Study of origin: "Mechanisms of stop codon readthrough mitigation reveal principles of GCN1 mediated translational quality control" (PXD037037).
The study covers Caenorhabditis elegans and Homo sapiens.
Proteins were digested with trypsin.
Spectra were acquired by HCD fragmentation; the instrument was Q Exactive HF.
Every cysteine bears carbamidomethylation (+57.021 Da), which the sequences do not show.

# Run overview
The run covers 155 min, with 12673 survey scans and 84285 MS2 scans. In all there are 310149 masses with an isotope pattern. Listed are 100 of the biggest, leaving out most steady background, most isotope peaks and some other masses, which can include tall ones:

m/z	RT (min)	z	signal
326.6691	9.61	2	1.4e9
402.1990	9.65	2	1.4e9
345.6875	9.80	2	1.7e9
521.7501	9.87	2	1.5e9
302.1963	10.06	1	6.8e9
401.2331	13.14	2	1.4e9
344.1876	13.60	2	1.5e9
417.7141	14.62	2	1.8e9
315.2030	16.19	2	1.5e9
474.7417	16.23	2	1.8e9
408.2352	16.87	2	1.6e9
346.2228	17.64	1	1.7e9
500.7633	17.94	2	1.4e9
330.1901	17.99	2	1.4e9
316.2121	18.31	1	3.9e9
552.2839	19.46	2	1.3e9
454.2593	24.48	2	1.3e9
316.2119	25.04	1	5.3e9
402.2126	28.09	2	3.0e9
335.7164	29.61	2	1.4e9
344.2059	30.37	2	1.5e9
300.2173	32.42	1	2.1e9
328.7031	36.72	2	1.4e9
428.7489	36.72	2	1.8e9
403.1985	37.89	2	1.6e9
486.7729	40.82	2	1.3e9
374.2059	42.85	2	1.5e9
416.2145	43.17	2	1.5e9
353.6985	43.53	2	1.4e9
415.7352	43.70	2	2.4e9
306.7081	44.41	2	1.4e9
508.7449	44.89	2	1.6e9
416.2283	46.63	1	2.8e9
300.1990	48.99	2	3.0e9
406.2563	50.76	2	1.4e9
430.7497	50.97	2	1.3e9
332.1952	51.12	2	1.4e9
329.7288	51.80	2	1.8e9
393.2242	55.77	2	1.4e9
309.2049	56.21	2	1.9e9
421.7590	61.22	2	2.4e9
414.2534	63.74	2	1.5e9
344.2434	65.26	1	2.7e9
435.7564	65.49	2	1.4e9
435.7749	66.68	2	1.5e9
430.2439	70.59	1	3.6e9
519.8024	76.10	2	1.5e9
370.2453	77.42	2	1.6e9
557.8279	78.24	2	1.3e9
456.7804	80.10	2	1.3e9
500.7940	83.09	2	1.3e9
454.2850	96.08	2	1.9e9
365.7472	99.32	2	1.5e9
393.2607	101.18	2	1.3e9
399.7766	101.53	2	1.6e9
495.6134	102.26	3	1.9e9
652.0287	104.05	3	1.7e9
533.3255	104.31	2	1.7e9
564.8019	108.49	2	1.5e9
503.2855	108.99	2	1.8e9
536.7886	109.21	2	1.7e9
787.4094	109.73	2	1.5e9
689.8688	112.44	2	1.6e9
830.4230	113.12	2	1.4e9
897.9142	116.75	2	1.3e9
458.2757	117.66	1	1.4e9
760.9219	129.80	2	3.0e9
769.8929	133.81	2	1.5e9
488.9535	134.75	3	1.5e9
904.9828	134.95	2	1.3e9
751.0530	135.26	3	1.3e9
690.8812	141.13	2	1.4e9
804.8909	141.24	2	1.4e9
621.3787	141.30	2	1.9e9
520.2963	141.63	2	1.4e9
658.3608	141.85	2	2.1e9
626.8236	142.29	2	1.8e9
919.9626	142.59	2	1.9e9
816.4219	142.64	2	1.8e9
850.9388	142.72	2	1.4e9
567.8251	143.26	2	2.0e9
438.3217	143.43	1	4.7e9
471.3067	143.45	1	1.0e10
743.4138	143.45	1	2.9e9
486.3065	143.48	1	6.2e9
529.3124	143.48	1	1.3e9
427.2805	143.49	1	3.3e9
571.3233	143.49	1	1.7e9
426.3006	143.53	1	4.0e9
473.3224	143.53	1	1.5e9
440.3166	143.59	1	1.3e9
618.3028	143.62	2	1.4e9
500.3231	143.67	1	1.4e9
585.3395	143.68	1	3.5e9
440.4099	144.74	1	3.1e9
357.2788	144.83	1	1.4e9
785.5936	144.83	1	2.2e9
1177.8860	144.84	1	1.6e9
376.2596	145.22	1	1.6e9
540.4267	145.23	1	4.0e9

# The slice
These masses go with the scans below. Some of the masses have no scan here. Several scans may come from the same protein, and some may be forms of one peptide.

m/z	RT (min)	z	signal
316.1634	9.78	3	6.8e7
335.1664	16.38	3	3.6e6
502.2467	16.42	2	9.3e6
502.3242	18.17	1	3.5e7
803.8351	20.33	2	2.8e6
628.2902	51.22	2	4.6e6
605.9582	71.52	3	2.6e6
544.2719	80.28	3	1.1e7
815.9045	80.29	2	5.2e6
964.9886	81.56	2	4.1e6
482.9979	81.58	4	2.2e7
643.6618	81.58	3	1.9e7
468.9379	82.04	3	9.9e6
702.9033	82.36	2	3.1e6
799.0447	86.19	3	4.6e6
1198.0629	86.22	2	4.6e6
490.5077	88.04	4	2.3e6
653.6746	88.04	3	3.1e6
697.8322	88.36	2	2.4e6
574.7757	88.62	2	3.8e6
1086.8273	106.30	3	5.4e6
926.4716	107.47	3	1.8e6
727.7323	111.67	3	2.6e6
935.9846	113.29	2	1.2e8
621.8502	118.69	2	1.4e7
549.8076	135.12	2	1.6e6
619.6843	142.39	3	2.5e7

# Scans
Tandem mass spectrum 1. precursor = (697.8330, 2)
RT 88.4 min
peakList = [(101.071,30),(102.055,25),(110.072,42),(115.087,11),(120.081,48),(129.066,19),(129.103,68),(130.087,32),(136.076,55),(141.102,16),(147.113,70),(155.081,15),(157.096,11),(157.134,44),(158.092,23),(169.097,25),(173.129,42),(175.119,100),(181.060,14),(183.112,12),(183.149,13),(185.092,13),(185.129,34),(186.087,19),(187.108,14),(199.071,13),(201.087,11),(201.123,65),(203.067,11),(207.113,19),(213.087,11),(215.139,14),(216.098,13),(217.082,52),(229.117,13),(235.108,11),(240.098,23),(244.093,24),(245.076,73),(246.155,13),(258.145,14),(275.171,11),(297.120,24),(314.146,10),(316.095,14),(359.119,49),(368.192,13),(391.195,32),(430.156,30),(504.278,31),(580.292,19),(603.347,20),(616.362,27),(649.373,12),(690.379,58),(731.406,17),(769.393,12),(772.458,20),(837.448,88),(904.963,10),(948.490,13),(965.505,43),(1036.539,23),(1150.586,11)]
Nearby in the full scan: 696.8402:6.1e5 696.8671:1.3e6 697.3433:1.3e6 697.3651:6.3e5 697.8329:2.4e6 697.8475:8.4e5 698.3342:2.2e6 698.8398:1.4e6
Peak annotations:
175.119 y(1)+ +R
391.195 y(3)+ +TD
504.278 y(4)+ +I
603.347 y(5)+ +V
690.379 y(6)+ +S
837.448 y(7)+ +F
965.505 y(8)+ +Q
1036.539 y(9)+ +A
1150.586 y(10)+ +N
245.076 b(2)+ +DE
359.119 b(3)+ +N
430.156 b(4)+ +A
158.092 y(1)-NH3+
217.082 a(2)+
314.146 internal-NAQ
101.071 immonium Q
102.055 immonium E
120.081 immonium F
Leading candidate: DENAQFSVITDR (confident)
From: Alpha-mannosidase (aman-1, Q20829)

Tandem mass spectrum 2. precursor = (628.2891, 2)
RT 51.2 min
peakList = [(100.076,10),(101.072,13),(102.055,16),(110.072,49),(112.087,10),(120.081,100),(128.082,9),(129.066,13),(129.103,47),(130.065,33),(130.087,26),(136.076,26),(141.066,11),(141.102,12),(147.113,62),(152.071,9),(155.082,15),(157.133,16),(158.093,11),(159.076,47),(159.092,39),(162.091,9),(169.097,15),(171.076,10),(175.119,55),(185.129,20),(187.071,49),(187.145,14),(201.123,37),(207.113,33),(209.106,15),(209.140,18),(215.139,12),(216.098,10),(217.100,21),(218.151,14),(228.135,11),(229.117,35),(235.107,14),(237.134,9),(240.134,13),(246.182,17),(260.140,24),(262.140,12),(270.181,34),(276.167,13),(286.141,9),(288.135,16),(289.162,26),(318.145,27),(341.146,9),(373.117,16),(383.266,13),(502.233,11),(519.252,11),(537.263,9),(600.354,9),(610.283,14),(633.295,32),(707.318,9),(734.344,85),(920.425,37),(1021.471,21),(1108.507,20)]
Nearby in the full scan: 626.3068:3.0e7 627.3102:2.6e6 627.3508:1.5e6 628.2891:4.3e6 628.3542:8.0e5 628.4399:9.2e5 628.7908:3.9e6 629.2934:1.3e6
Peak annotations:
175.119 y(1)+ +R
289.162 y(2)+ +N
519.252 y(4)+ +TE
633.295 y(5)+ +N
734.344 y(6)+ +T
920.425 y(7)+ +W
1021.471 y(8)+ +T
1108.507 y(9)+ +S
235.107 b(2)+ +FS
158.093 y(1)-NH3+
502.233 y(4)-NH3+
217.100 b(2)-H2O+
318.145 b(3)-H2O+
207.113 a(2)+
102.055 immonium E
112.087 immonium R-NH3
120.081 immonium F
159.092 immonium W
Leading candidate: FSTWTNTENR (confident)
From: Epoxide hydrolase (CELE_W01A11.1, Q23068)

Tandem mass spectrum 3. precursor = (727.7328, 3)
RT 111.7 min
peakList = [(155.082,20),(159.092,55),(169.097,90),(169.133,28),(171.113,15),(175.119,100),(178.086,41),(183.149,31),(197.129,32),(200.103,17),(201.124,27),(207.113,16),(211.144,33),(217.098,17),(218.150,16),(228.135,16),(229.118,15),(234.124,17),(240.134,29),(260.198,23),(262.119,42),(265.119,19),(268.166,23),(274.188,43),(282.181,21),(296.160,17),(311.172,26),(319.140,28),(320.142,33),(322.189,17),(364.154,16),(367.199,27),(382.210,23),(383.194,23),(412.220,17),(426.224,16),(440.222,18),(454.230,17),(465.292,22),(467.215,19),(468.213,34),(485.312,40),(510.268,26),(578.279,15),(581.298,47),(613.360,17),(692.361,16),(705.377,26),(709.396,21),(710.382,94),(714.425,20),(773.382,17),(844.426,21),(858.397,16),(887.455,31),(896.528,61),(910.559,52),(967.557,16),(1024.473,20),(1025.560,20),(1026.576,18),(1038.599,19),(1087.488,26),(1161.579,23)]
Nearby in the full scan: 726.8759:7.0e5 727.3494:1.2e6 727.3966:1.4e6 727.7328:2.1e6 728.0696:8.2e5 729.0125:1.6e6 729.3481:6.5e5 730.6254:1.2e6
Peak annotations:
175.119 y(1)+ +R
714.425 y(6)+
910.559 y(8)+ +PV
1025.560 y(9)+ +D
887.455 b(8)+
581.298 b(5)-NH3+
Leading candidate: RQDVVTSTPAVDPVQAVIQR selected as M+2 (possible)
From: Nuclear pore complex protein Nup98-Nup96 (npp-10, G5EEH9), if the peptide is right

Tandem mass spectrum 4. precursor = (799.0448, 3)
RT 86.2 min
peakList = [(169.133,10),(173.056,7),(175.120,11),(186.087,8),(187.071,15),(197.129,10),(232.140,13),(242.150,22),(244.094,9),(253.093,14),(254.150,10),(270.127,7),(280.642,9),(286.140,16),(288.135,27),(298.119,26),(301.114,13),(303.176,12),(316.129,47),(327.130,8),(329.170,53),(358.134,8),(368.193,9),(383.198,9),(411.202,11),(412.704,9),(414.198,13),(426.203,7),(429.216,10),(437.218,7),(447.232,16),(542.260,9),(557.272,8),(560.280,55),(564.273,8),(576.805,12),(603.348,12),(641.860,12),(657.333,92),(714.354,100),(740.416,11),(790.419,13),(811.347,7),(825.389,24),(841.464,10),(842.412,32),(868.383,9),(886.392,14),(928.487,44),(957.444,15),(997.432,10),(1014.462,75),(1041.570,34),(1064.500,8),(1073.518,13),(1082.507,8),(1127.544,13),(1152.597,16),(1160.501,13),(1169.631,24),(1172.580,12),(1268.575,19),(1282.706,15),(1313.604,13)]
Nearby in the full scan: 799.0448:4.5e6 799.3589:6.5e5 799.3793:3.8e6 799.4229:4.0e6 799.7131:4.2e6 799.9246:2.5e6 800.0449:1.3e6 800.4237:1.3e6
Peak annotations:
175.120 y(1)+ +R
232.140 y(2)+ +G
303.176 y(3)+ +A
447.232 y(5)+ +GS
560.280 y(6)+ +P(ox)
280.642 y(6)++
657.333 y(7)+ +P
329.170 y(7)++
714.354 y(8)+ +G
842.412 y(9)+ +Q
957.444 y(10)+ +D
1014.462 y(11)+ +G
1127.544 y(12)+ +I
564.273 y(12)++
1313.604 y(14)+ +GE
242.150 b(3)+ +GAL
414.198 b(5)+ +GD
542.260 b(6)+ +Q
886.392 b(10)+
1082.507 b(12)+ +PV
1268.575 b(14)+ +GE
429.216 y(5)-H2O+
825.389 y(9)-NH3+
412.704 y(9)-H2O++
997.432 y(11)-NH3+
868.383 b(10)-H2O+
1064.500 b(12)-H2O+
169.133 internal-PV-CO
173.056 internal-GD
186.087 internal-QG
187.071 internal-GE
197.129 internal-PV
244.094 internal-DQ
254.150 internal-GPV
286.140 internal-LGD
301.114 internal-GDQ
358.134 internal-GDQG
Leading candidate: GALGDQGETGPVGEIGDQGPP(ox)GSAGR (probable)
From: Cuticle collagen 49 (col-49, O44989)

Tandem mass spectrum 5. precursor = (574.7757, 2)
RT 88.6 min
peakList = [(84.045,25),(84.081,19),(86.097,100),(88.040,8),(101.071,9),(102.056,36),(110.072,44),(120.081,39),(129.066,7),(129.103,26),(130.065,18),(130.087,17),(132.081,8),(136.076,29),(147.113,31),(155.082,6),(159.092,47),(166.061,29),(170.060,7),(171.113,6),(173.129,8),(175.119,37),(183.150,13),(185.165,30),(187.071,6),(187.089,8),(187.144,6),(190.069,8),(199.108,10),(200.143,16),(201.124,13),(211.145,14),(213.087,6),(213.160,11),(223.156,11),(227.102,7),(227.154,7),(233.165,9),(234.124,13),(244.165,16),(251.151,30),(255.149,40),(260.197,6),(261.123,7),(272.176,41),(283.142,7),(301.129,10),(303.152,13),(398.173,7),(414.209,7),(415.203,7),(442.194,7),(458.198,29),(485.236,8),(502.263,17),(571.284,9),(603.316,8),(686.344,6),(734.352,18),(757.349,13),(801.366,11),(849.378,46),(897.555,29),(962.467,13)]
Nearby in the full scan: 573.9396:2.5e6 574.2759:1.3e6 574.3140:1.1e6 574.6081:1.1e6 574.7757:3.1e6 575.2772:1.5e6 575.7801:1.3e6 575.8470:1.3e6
Peak annotations:
175.119 y(1)+ +R
502.263 y(4)+ +PTE
603.316 y(5)+ +T
734.352 y(6)+ +M
849.378 y(7)+ +D
962.467 y(8)+ +L
415.203 b(3)+ +WLD
485.236 y(4)-NH3+
272.176 a(2)+
84.045 immonium E-H2O
86.097 immonium L/I
88.040 immonium D
102.056 immonium E
159.092 immonium W
Leading candidate: WLDMTPTER (confident)
From: Uncharacterized protein F37A4.1 (F37A4.1, P41879)

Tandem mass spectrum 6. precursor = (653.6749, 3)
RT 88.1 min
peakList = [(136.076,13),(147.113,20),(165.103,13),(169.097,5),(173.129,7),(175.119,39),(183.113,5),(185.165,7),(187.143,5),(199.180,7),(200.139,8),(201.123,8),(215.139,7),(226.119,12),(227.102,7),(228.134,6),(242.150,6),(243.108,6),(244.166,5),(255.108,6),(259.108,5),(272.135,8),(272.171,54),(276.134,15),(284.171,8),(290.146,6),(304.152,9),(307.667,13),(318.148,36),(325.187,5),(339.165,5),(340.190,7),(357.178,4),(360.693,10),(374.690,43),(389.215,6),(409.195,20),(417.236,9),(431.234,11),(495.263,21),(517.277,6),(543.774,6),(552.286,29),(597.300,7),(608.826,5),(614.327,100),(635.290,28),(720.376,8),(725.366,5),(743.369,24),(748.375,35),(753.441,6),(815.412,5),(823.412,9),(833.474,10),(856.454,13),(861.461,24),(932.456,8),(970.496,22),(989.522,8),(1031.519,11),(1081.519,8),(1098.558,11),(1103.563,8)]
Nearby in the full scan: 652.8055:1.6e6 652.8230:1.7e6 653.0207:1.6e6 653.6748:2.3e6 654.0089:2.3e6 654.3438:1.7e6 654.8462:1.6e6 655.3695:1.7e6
Peak annotations:
175.119 y(1)+ +R
290.146 y(2)+ +D
389.215 y(3)+ +V
517.277 y(4)+ +Q
614.327 y(5)+ +P
307.667 y(5)++
743.369 y(6)+ +E
856.454 y(7)+ +L
970.496 y(8)+ +N
1098.558 y(9)+ +Q
272.135 b(2)+ +DR
409.195 b(3)+ +H
635.290 b(5)+ +PE
318.148 b(5)++
748.375 b(6)+ +L
374.690 b(6)++
861.461 b(7)+ +I
431.234 b(7)++
989.522 b(8)+ +Q
495.263 b(8)++
1103.563 b(9)+ +N
552.286 b(9)++
608.826 b(10)++ +L
597.300 y(5)-NH3+
255.108 b(2)-NH3+
543.774 b(9)-NH3++
720.376 a(6)+
200.139 internal-NL-CO
226.119 internal-PQ
227.102 internal-PE
228.134 internal-NL
242.150 internal-IQ
243.108 internal-QN
325.187 internal-PQV
339.165 internal-NLE-H2O
340.190 internal-PEL
357.178 internal-NLE
Leading candidate: DRHPELIQNLEPQVDR (confident)
From: Uncharacterized protein F37A4.1 (F37A4.1, P41879)

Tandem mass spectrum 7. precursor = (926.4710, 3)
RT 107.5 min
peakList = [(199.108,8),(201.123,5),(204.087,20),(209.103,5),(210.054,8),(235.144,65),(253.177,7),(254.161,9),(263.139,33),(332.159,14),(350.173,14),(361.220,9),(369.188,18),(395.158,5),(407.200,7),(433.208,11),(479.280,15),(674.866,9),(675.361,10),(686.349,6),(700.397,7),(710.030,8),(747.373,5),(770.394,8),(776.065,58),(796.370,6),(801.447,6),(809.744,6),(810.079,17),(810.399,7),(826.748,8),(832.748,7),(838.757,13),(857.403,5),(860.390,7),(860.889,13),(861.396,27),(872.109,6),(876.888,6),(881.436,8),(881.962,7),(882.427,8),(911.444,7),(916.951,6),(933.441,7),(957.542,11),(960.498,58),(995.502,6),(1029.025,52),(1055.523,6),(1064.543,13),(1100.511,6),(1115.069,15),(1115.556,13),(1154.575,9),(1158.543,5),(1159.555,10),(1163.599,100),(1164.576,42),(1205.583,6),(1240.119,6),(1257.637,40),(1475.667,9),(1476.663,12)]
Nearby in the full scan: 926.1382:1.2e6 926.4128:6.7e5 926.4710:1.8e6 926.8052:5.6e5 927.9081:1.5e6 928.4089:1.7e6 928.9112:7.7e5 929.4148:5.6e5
Peak annotations:
361.220 y(3)+ +VSR
700.397 y(6)+ +PIE
801.447 y(7)+ +T
957.542 y(8)+ +R
479.280 y(8)++
674.866 y(11)++ +LYD
960.498 y(17)++
1029.025 y(18)++ +H
1064.543 y(19)++ +A
1115.069 y(20)++ +T
1163.599 y(21)++ +P
809.744 y(22)+++ +T
1257.637 y(23)++ +S
838.757 y(23)+++
263.139 b(2)+ +YV
350.173 b(3)+ +S
1154.575 y(21)-H2O++
332.159 b(3)-H2O+
433.208 b(4)-H2O+
235.144 a(2)+
199.108 internal-TP
209.103 internal-AH
810.079 y(22)+++ isotope
Leading candidate: YVSTPTAHASGLNELYDRTPIEVSR selected as M+1 (confident)
From: Epoxide hydrolase (CELE_W01A11.1, Q23068)

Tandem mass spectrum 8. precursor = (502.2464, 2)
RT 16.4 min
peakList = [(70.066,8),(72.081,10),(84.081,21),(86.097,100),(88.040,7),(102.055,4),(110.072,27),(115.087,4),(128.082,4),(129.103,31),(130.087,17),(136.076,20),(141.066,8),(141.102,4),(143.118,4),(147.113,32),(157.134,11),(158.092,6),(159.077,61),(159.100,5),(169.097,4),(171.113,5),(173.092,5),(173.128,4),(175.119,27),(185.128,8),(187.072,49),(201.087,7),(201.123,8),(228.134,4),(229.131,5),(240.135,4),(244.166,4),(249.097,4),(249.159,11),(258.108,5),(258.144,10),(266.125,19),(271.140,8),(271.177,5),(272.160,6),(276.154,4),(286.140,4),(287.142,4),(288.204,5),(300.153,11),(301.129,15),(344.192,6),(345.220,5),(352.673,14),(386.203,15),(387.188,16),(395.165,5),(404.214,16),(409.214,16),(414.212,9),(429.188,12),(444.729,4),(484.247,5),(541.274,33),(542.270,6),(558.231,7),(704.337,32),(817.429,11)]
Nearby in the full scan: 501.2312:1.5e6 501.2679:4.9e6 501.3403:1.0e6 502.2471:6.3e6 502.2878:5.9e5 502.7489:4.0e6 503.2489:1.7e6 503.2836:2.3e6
Peak annotations:
147.113 y(1)+ +K
276.154 y(2)+ +E
404.214 y(3)+ +Q
541.274 y(4)+ +H
271.140 y(4)++
704.337 y(5)+ +Y
352.673 y(5)++
817.429 y(6)+ +L
409.214 y(6)++
444.729 y(7)++ +A
187.072 b(2)+ +DA
300.153 b(3)+ +L
429.188 b(7)++
129.103 y(1)-H2O+
130.087 y(1)-NH3+
258.144 y(2)-H2O+
386.203 y(3)-H2O+
387.188 y(3)-NH3+
88.040 a(1)+
159.077 a(2)+
272.160 a(3)+
157.134 internal-AL-CO
185.128 internal-AL
258.108 internal-QE
266.125 internal-HQ
301.129 internal-YH
395.165 internal-HQE
414.212 internal-LYH
542.270 internal-LYHQ
558.231 internal-YHQE
84.081 immonium K-NH3
86.097 immonium L/I
102.055 immonium E
110.072 immonium H
136.076 immonium Y
Leading candidate: DALYHQEK (confident)
From: Brix domain-containing protein (lpd-6, O44991)

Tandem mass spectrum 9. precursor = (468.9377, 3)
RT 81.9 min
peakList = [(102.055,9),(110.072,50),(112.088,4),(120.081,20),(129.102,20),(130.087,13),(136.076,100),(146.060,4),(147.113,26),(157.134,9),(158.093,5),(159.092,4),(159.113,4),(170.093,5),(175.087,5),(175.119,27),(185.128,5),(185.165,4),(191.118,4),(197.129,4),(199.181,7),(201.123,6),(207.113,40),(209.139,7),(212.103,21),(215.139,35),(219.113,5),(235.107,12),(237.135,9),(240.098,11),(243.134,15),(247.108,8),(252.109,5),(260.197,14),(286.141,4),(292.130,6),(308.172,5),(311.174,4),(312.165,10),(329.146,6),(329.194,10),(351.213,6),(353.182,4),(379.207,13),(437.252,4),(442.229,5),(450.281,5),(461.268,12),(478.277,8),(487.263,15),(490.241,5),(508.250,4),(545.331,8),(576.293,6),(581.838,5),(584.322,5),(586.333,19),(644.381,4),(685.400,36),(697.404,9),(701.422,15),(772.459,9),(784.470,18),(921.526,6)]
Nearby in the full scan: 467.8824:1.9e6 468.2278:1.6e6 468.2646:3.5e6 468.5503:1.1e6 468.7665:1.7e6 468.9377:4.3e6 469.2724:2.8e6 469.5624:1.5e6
Peak annotations:
175.119 y(1)+ +R
329.194 y(3)+ +PG
487.263 y(5)+ +GT
586.333 y(6)+ +V
685.400 y(7)+ +V
784.470 y(8)+ +V
921.526 y(9)+ +H
461.268 y(9)++
581.838 y(12)++ +AGI
243.134 b(2)+ +LE
311.174 b(6)++
158.093 y(1)-NH3+
312.165 y(3)-NH3+
207.113 y(4)-NH3++
353.182 b(4)-H2O+
215.139 a(2)+
308.172 internal-GIH
379.207 internal-AGIH
102.055 immonium E
110.072 immonium H
112.088 immonium R-NH3
Leading candidate: LEAGIHVVVGTPGR (confident)
From: Eukaryotic initiation factor 4A (inf-1, P27639)

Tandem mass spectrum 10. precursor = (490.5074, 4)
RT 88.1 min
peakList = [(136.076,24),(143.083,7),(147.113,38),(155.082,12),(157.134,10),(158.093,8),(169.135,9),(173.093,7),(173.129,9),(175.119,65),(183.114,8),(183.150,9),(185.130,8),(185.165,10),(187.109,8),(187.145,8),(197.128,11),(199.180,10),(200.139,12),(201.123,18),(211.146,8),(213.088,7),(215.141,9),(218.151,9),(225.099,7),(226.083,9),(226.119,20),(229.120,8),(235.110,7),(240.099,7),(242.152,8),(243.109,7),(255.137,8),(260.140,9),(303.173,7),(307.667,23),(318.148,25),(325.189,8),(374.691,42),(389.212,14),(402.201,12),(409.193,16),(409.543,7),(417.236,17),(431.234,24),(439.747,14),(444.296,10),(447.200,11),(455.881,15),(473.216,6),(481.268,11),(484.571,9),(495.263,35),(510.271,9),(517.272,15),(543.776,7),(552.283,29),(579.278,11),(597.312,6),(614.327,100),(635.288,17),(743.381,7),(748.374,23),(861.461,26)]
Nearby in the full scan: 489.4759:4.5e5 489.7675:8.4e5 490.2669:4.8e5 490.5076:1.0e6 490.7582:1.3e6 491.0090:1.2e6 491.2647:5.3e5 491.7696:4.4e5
Same neutral mass as scan 6, at another charge and at about the same time. The peaks in common include that scan's b(7)++, b(8)++, b(9)++, y(1)+, y(3)+, y(4)+, y(5)+ and y(5)++.
Peak annotations:
175.119 y(1)+ +R
389.212 y(3)+ +VD
517.272 y(4)+ +Q
614.327 y(5)+ +P
307.667 y(5)++
409.193 b(3)+ +DRH
635.288 b(5)+ +PE
318.148 b(5)++
748.374 b(6)+ +L
374.691 b(6)++
861.461 b(7)+ +I
431.234 b(7)++
495.263 b(8)++ +Q
552.283 b(9)++ +N
158.093 y(1)-NH3+
597.312 y(10)-H2O++
543.776 b(9)-NH3++
226.119 internal-PQ
242.152 internal-IQ
243.109 internal-QN
325.189 internal-PQV
Leading candidate: DRHPELIQNLEPQVDR (confident)
From: Uncharacterized protein F37A4.1 (F37A4.1, P41879)

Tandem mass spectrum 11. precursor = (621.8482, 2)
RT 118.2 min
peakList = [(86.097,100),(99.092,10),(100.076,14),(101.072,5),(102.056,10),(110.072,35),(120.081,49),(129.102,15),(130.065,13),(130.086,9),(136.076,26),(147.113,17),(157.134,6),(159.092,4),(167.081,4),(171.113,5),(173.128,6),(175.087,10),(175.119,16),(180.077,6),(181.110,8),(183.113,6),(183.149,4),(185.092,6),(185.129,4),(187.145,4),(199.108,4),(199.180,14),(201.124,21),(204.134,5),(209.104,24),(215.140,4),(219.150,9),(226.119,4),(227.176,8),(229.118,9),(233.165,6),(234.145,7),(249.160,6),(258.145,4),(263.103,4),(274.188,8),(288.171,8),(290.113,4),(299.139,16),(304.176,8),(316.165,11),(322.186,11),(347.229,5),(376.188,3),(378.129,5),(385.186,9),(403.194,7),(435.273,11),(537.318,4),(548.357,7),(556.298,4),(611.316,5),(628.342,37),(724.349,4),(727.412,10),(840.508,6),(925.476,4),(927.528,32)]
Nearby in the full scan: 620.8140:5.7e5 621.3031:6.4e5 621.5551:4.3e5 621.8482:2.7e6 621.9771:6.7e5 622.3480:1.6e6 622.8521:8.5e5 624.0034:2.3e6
Peak annotations: nothing assigned
Leading candidate: no peptide assigned

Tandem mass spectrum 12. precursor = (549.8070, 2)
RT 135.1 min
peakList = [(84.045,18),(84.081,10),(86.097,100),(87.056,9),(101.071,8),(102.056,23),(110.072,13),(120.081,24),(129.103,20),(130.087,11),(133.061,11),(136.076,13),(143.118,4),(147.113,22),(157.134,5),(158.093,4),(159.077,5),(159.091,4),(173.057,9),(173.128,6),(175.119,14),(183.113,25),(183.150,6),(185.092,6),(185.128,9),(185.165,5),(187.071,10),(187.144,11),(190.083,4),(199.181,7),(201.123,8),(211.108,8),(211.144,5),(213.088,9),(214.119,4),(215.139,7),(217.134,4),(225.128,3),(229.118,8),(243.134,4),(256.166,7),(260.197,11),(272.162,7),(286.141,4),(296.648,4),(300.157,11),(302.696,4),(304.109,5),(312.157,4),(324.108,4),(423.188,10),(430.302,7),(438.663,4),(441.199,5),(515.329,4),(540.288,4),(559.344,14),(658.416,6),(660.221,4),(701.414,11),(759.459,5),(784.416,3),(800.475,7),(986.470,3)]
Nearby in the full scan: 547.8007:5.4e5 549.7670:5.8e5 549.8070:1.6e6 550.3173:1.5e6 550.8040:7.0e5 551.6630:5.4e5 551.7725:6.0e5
Peak annotations:
147.113 y(1)+ +K
260.197 y(2)+ +L
430.302 y(4)+ +GI
559.344 y(5)+ +E
658.416 y(6)+ +V
759.459 y(7)+ +T
211.108 b(2)+ +(pyro)-QV
441.199 b(4)+ +ET
129.103 y(1)-H2O+
130.087 y(1)-NH3+
423.188 b(4)-H2O+
84.045 a(1)+
183.113 a(2)+
312.157 a(3)+
286.141 internal-VEG
300.157 internal-EGI
84.081 immonium K-NH3
86.097 immonium L/I
101.071 immonium Q
102.056 immonium E
Leading candidate: (pyro)-QVETVEGILK (confident)
From: Probable prefoldin subunit 5 (pfd-5, Q21993)

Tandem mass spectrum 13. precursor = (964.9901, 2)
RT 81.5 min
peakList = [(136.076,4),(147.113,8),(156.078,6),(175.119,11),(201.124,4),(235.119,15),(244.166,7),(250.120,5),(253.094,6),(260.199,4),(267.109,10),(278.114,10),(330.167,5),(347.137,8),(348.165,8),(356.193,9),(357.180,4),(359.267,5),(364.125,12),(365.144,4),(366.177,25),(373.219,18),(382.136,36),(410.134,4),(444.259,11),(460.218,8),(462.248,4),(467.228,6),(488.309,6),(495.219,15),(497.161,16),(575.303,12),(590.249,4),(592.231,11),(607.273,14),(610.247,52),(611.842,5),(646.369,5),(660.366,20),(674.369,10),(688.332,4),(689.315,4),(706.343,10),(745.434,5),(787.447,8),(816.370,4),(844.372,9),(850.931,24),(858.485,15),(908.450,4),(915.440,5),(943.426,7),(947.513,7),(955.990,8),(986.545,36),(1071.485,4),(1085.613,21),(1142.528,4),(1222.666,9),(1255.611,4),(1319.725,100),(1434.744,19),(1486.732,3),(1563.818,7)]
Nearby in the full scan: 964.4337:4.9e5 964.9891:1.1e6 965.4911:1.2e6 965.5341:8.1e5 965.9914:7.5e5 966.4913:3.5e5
Peak annotations:
175.119 y(1)+ +R
373.219 y(3)+ +PT
444.259 y(4)+ +A
575.303 y(5)+ +M
674.369 y(6)+ +V
787.447 y(7)+ +L
858.485 y(8)+ +A
986.545 y(9)+ +Q
1085.613 y(10)+ +V
1222.666 y(11)+ +H
611.842 y(11)++
1319.725 y(12)+ +P
660.366 y(12)++
1434.744 y(13)+ +D
1563.818 y(14)+ +E
850.931 y(15)++ +H
908.450 y(16)++ +D
366.177 b(3)+ +IDH
495.219 b(4)+ +E
610.247 b(5)+ +D
844.372 b(7)+ +PH
943.426 b(8)+ +V
1071.485 b(9)+ +Q
1142.528 b(10)+ +A
1255.611 b(11)+ +L
356.193 y(3)-NH3+
348.165 b(3)-H2O+
592.231 b(5)-H2O+
201.124 a(2)+
467.228 a(4)+
816.370 a(7)+
955.990 p-H2O++
235.119 internal-PH
253.094 internal-DH
267.109 internal-HE
364.125 internal-DHE-H2O
382.136 internal-DHE
462.248 internal-PHVQ
497.161 internal-DHED
646.369 internal-PHVQAL
Leading candidate: IDHEDPHVQALVMAPTR (confident)
From: Eukaryotic initiation factor 4A (inf-1, P27639)

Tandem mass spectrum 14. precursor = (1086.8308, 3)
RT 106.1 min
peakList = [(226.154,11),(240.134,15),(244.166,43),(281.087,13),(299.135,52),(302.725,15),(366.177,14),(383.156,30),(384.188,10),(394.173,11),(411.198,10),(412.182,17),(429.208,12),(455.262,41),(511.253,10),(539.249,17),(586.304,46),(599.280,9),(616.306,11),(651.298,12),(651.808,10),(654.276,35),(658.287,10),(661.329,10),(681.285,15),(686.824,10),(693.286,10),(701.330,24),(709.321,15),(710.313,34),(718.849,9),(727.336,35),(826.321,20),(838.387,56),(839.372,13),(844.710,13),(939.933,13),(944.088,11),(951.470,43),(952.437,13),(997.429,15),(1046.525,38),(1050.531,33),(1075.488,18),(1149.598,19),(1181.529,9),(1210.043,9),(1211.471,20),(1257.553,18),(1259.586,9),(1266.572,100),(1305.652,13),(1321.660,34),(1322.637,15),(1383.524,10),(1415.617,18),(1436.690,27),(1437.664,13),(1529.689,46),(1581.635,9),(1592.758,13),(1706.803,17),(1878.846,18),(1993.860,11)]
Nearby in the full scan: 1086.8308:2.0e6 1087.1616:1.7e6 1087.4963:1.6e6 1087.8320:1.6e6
Peak annotations:
244.166 y(2)+ +PK
455.262 y(4)+ +PN
586.304 y(5)+ +M
701.330 y(6)+ +D
838.387 y(7)+ +H
951.470 y(8)+ +I
1050.531 y(9)+ +V
1149.598 y(10)+ +V
1321.660 y(12)+ +GD
661.329 y(12)++
1436.690 y(13)+ +D
718.849 y(13)++
1592.758 y(15)+ +GV
1706.803 y(16)+ +N
1878.846 y(18)+ +GD
939.933 y(18)++
1993.860 y(19)+ +D
1075.488 y(21)++ +GV
1181.529 y(23)++ +PD
1210.043 y(24)++ +G
1266.572 y(25)++ +P(ox)
1415.617 y(28)++ +P(ox)GQ
429.208 b(5)+
599.280 b(7)+ +P(ox)G
727.336 b(8)+ +Q
226.154 y(2)-H2O+
1257.553 y(25)-H2O++
240.134 b(3)-H2O+
411.198 b(5)-H2O+
412.182 b(5)-NH3+
709.321 b(8)-H2O+
710.313 b(8)-NH3+
299.135 internal-P(ox)GQ
366.177 internal-IHD
383.156 internal-P(ox)GPD
539.249 internal-P(ox)GPDGV
Leading candidate: GSLGNP(ox)GQP(ox)GPDGVDGDNGVDGDVVIHDMPNPK (likely)
From: Cuticle collagen 49 (col-49, O44989), if the peptide is right

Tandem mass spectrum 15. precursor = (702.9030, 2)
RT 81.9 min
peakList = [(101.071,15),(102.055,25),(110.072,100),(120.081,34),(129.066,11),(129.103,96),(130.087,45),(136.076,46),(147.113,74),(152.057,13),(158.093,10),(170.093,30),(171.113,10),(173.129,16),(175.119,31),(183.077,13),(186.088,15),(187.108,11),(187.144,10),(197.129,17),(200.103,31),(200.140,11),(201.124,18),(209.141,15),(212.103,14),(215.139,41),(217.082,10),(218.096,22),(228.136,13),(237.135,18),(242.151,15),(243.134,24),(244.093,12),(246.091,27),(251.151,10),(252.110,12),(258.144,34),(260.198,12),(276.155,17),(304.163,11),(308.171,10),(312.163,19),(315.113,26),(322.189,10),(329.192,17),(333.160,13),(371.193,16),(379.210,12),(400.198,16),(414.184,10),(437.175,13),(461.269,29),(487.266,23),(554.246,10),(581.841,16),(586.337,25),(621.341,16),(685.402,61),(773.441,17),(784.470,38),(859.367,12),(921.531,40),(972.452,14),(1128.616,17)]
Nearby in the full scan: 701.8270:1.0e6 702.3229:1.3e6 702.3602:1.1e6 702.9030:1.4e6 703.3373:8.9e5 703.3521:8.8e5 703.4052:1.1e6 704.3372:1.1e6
Same neutral mass as scan 9, in a different charge state and at about the same time. Recurring here: that scan's y(3)+, y(5)+, y(6)+, y(7)+, y(8)+, y(9)+, y(9)++ and y(12)++.
Peak annotations:
175.119 y(1)+ +R
329.192 y(3)+ +PG
487.266 y(5)+ +GT
586.337 y(6)+ +V
685.402 y(7)+ +V
784.470 y(8)+ +V
921.531 y(9)+ +H
461.269 y(9)++
581.841 y(12)++ +AGI
243.134 b(2)+ +LE
371.193 b(4)+ +AG
621.341 b(6)+ +IH
158.093 y(1)-NH3+
312.163 y(3)-NH3+
215.139 a(2)+
242.151 internal-AGI
258.144 internal-VGT
308.171 internal-GIH
379.210 internal-AGIH
102.055 immonium E
110.072 immonium H
Leading candidate: LEAGIHVVVGTPGR (confident)
From: Eukaryotic initiation factor 4A (inf-1, P27639)

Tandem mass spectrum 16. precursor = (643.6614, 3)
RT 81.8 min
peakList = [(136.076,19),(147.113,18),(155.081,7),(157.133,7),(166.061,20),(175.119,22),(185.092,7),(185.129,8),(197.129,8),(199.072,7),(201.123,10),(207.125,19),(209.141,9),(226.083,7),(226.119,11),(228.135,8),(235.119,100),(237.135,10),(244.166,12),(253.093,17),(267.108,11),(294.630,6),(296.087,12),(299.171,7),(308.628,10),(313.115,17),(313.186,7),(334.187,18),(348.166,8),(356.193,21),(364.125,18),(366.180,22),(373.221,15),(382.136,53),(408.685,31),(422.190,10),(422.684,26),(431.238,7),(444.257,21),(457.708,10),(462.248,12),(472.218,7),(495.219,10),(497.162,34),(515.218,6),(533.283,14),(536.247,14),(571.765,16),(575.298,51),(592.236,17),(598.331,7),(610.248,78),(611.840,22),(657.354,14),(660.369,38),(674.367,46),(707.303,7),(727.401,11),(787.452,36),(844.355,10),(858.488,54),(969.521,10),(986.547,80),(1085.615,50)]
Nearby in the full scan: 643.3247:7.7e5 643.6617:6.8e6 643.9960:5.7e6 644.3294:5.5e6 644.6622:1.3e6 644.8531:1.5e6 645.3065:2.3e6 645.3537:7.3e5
Same neutral mass as scan 13, in a different charge state and at about the same time. Recurring here: that scan's y(5)+, y(6)+, y(7)+, y(8)+, y(9)+, y(10)+, y(11)++ and y(12)++.
Peak annotations:
175.119 y(1)+ +R
373.221 y(3)+ +PT
444.257 y(4)+ +A
575.298 y(5)+ +M
674.367 y(6)+ +V
787.452 y(7)+ +L
858.488 y(8)+ +A
986.547 y(9)+ +Q
1085.615 y(10)+ +V
611.840 y(11)++ +H
660.369 y(12)++ +P
366.180 b(3)+ +IDH
495.219 b(4)+ +E
610.248 b(5)+ +D
707.303 b(6)+ +P
844.355 b(7)+ +H
422.684 b(7)++
472.218 b(8)++ +V
536.247 b(9)++ +Q
571.765 b(10)++ +A
356.193 y(3)-NH3+
969.521 y(9)-NH3+
348.166 b(3)-H2O+
592.236 b(5)-H2O+
201.123 a(2)+
157.133 internal-AL-CO
185.129 internal-AL
207.125 internal-PH-CO
209.141 internal-HV-CO
228.135 internal-VQ
235.119 internal-PH
237.135 internal-HV
253.093 internal-DH
267.108 internal-HE
299.171 internal-VQA
313.186 internal-QAL
334.187 internal-PHV
364.125 internal-DHE-H2O
382.136 internal-DHE
462.248 internal-PHVQ
497.162 internal-DHED
533.283 internal-PHVQA
Leading candidate: IDHEDPHVQALVMAPTR (confident)
From: Eukaryotic initiation factor 4A (inf-1, P27639)

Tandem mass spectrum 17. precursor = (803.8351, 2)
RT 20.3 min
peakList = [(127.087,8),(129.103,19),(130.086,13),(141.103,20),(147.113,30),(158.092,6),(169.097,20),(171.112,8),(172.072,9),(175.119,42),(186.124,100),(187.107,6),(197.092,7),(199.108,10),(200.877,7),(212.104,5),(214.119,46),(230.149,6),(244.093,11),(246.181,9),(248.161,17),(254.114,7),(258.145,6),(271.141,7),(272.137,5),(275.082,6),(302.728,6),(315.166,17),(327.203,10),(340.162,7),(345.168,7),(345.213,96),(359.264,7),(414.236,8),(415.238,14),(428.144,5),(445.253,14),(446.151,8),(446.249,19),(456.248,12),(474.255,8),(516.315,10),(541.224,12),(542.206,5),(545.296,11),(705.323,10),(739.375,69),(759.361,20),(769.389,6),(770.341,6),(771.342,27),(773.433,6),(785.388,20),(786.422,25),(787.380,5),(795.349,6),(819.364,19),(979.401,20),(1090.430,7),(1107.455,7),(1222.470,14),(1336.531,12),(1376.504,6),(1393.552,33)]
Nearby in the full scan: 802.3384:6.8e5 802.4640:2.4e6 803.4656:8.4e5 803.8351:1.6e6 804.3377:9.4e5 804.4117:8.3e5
Peak annotations:
147.113 y(1)+ +K
248.161 y(2)+ +T
345.213 y(3)+ +P
474.255 y(4)+ +E
545.296 y(5)+ +A
705.323 y(6)+ +C
819.364 y(7)+ +N
979.401 y(8)+ +C
1107.455 y(9)+ +Q
1222.470 y(10)+ +D
1336.531 y(11)+ +N
1393.552 y(12)+ +G
214.119 b(2)+ +NV
271.141 b(3)+ +G
129.103 y(1)-H2O+
130.086 y(1)-NH3+
230.149 y(2)-H2O+
327.203 y(3)-H2O+
456.248 y(4)-H2O+
1090.430 y(9)-NH3+
1376.504 y(12)-NH3+
197.092 b(2)-NH3+
254.114 b(3)-NH3+
186.124 a(2)+
171.112 internal-PT-CO
172.072 internal-GN
199.108 internal-PT
244.093 internal-DQ
275.082 internal-CN
Leading candidate: NVGNDQCNCAEPTK (confident)
From: Cuticle collagen 49 (col-49, O44989)

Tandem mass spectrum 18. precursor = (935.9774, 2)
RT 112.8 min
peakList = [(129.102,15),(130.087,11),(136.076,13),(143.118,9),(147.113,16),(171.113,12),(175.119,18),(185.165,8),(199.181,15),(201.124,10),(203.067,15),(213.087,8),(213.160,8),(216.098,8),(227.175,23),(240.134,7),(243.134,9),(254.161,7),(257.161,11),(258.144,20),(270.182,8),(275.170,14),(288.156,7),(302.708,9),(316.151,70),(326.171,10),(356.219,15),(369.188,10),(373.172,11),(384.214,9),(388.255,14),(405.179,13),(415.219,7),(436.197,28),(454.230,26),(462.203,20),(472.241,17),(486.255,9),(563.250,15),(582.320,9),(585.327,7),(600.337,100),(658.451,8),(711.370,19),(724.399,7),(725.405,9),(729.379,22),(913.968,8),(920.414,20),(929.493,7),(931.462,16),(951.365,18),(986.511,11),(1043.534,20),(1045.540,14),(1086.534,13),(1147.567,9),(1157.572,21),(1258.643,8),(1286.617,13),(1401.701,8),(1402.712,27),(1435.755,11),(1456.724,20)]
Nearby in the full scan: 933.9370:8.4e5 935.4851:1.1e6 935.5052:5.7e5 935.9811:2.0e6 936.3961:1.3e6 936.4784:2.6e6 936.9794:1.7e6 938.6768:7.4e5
Peak annotations:
147.113 y(1)+ +K
275.170 y(2)+ +Q
388.255 y(3)+ +I
600.337 y(5)+ +PD
729.379 y(6)+ +E
929.493 y(8)+ +SI
986.511 y(9)+ +G
1043.534 y(10)+ +G
1157.572 y(11)+ +N
1286.617 y(12)+ +E
1456.724 y(14)+ +GL
203.067 b(2)+ +SD
316.151 b(3)+ +L
415.219 b(4)+ +V
472.241 b(5)+ +G
585.327 b(6)+ +L
129.102 y(1)-H2O+
130.087 y(1)-NH3+
257.161 y(2)-H2O+
258.144 y(2)-NH3+
486.255 y(4)-NH3+
582.320 y(5)-H2O+
711.370 y(6)-H2O+
454.230 b(5)-H2O+
288.156 a(3)+
143.118 internal-GL-CO
171.113 internal-GL
185.165 internal-LV-CO
201.124 internal-SI
213.087 internal-PD
213.160 internal-LV
243.134 internal-LE
270.182 internal-LVG
326.171 internal-PDI
Leading candidate: SDLVGLENGGSIEPDIQK (confident)
From: Uncharacterized protein (B0454.5, O17168)

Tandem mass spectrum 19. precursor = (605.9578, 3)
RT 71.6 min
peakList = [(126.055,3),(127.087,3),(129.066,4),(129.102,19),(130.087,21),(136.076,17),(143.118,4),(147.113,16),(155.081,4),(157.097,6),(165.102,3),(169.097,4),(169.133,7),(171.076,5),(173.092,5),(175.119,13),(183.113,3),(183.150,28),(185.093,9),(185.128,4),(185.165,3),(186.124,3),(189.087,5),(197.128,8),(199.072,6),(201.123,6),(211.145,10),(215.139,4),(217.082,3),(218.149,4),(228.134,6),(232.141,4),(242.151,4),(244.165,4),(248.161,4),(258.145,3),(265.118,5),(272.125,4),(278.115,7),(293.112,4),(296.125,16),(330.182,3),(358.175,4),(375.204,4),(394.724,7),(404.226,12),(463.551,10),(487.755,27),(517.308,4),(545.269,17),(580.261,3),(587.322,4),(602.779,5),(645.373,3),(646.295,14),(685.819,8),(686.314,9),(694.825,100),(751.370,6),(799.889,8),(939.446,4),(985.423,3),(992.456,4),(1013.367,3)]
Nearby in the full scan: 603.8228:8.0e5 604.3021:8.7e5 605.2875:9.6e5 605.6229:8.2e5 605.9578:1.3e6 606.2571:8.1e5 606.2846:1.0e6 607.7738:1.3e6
Peak annotations:
175.119 y(1)+ +R
232.141 y(2)+ +G
404.226 y(4)+ +AT
394.724 y(7)++ +LRD
487.755 y(9)++ +GE
545.269 y(10)++ +D
602.779 y(11)++ +D
646.295 y(12)++ +S
694.825 y(13)++ +P
751.370 y(14)++ +L
799.889 y(15)++ +P
217.082 b(2)+ +ES
685.819 y(13)-H2O++
686.314 y(13)-NH3++
199.072 b(2)-H2O+
296.125 b(3)-H2O+
189.087 a(2)+
155.081 internal-AT-H2O
157.097 internal-SP-CO
173.092 internal-AT
183.150 internal-PL-CO
185.093 internal-SP
211.145 internal-PL
Leading candidate: ESPLPSDDGELRDATGR selected as M+1 (confident)
From: Uncharacterized protein (B0454.5, O17168)

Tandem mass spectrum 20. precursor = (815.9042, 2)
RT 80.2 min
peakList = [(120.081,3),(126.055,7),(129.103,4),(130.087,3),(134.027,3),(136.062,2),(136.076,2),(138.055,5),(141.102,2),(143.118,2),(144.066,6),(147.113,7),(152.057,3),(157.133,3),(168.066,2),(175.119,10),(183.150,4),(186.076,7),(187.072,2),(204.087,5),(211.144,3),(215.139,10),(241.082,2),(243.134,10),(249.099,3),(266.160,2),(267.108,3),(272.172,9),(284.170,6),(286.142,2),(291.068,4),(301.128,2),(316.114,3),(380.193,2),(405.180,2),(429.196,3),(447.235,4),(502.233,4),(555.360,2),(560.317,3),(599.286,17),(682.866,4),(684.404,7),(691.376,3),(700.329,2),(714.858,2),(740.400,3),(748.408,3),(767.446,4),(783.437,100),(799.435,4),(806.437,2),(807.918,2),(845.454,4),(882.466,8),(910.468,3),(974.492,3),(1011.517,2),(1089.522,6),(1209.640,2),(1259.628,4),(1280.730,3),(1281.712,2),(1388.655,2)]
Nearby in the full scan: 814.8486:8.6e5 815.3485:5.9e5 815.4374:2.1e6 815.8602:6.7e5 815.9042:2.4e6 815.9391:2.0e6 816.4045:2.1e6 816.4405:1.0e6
Peak annotations:
147.113 y(1)+ +K
284.170 y(2)+ +H
447.235 y(3)+ +Y
560.317 y(4)+ +L
845.454 y(7)+ +GEV
974.492 y(8)+ +E
1089.522 y(9)+ +D
1259.628 y(11)+ +GI
1388.655 y(12)+ +E
243.134 b(2)+ +IE
429.196 b(4)+ +EG
129.103 y(1)-H2O+
130.087 y(1)-NH3+
266.160 y(2)-H2O+
215.139 a(2)+
136.076 immonium Y
Leading candidate: IEEGIDEGEVLYHK (confident)
From: Brix domain-containing protein (lpd-6, O44991)

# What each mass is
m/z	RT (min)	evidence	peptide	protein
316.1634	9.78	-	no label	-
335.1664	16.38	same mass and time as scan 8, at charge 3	DALYHQEK	lpd-6
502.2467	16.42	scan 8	DALYHQEK	lpd-6
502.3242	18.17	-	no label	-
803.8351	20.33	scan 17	NVGNDQCNCAEPTK	col-49
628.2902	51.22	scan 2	FSTWTNTENR	Epoxide hydrolase (Q23068)
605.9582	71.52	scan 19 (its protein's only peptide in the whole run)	ESPLPSDDGELRDATGR selected as M+1	Uncharacterized protein (O17168) (rests on one peptide)
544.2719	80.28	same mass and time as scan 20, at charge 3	IEEGIDEGEVLYHK	lpd-6
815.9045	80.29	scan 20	IEEGIDEGEVLYHK	lpd-6
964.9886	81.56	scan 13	IDHEDPHVQALVMAPTR	inf-1
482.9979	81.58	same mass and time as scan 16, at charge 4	IDHEDPHVQALVMAPTR	inf-1
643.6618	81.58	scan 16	IDHEDPHVQALVMAPTR	inf-1
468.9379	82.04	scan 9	LEAGIHVVVGTPGR	inf-1
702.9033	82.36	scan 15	LEAGIHVVVGTPGR	inf-1
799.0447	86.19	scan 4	GALGDQGETGPVGEIGDQGPP(ox)GSAGR	col-49
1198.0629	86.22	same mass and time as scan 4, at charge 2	GALGDQGETGPVGEIGDQGPP(ox)GSAGR	col-49
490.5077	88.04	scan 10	DRHPELIQNLEPQVDR	F37A4.1
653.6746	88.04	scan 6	DRHPELIQNLEPQVDR	F37A4.1
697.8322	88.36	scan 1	DENAQFSVITDR	aman-1
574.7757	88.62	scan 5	WLDMTPTER	F37A4.1
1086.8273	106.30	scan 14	GSLGNP(ox)GQP(ox)GPDGVDGDNGVDGDVVIHDMPNPK (uncertain)	col-49, if the peptide is right
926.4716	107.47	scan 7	YVSTPTAHASGLNELYDRTPIEVSR selected as M+1	Epoxide hydrolase (Q23068)
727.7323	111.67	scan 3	RQDVVTSTPAVDPVQAVIQR selected as M+2 (only a guess)	npp-10, if the peptide is right
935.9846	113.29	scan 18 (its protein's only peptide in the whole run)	SDLVGLENGGSIEPDIQK	Uncharacterized protein (O17168) (rests on one peptide)
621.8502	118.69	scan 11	no label	-
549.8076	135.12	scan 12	(pyro)-QVETVEGILK	pfd-5
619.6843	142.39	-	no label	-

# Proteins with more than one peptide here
- Scans 2 and 7: 2 peptides of Epoxide hydrolase (CELE_W01A11.1, Q23068). These scans cover residues 330-339 and 391-415 of its 452 residues.
- Scans 4 and 17: 2 peptides of Cuticle collagen 49 (col-49, O44989). These scans cover residues 80-93 and 168-193 of its 283 residues. Scan 14 may belong here too.
- Scans 5, 6 and 10: 2 peptides of Uncharacterized protein F37A4.1 (F37A4.1, P41879). These scans cover residues 407-431 of its 482 residues.
- Scans 8 and 20: 2 peptides of Brix domain-containing protein (lpd-6, O44991). These scans cover residues 27-34 and 319-332 of its 573 residues.
- Scans 9, 13, 15 and 16: 2 peptides of Eukaryotic initiation factor 4A (inf-1, P27639). These scans cover residues 91-107 and 144-157 of its 402 residues.
- Scans 18 and 19: 2 peptides of Uncharacterized protein (B0454.5, O17168). These scans cover residues 4-21 and 110-126 of its 198 residues.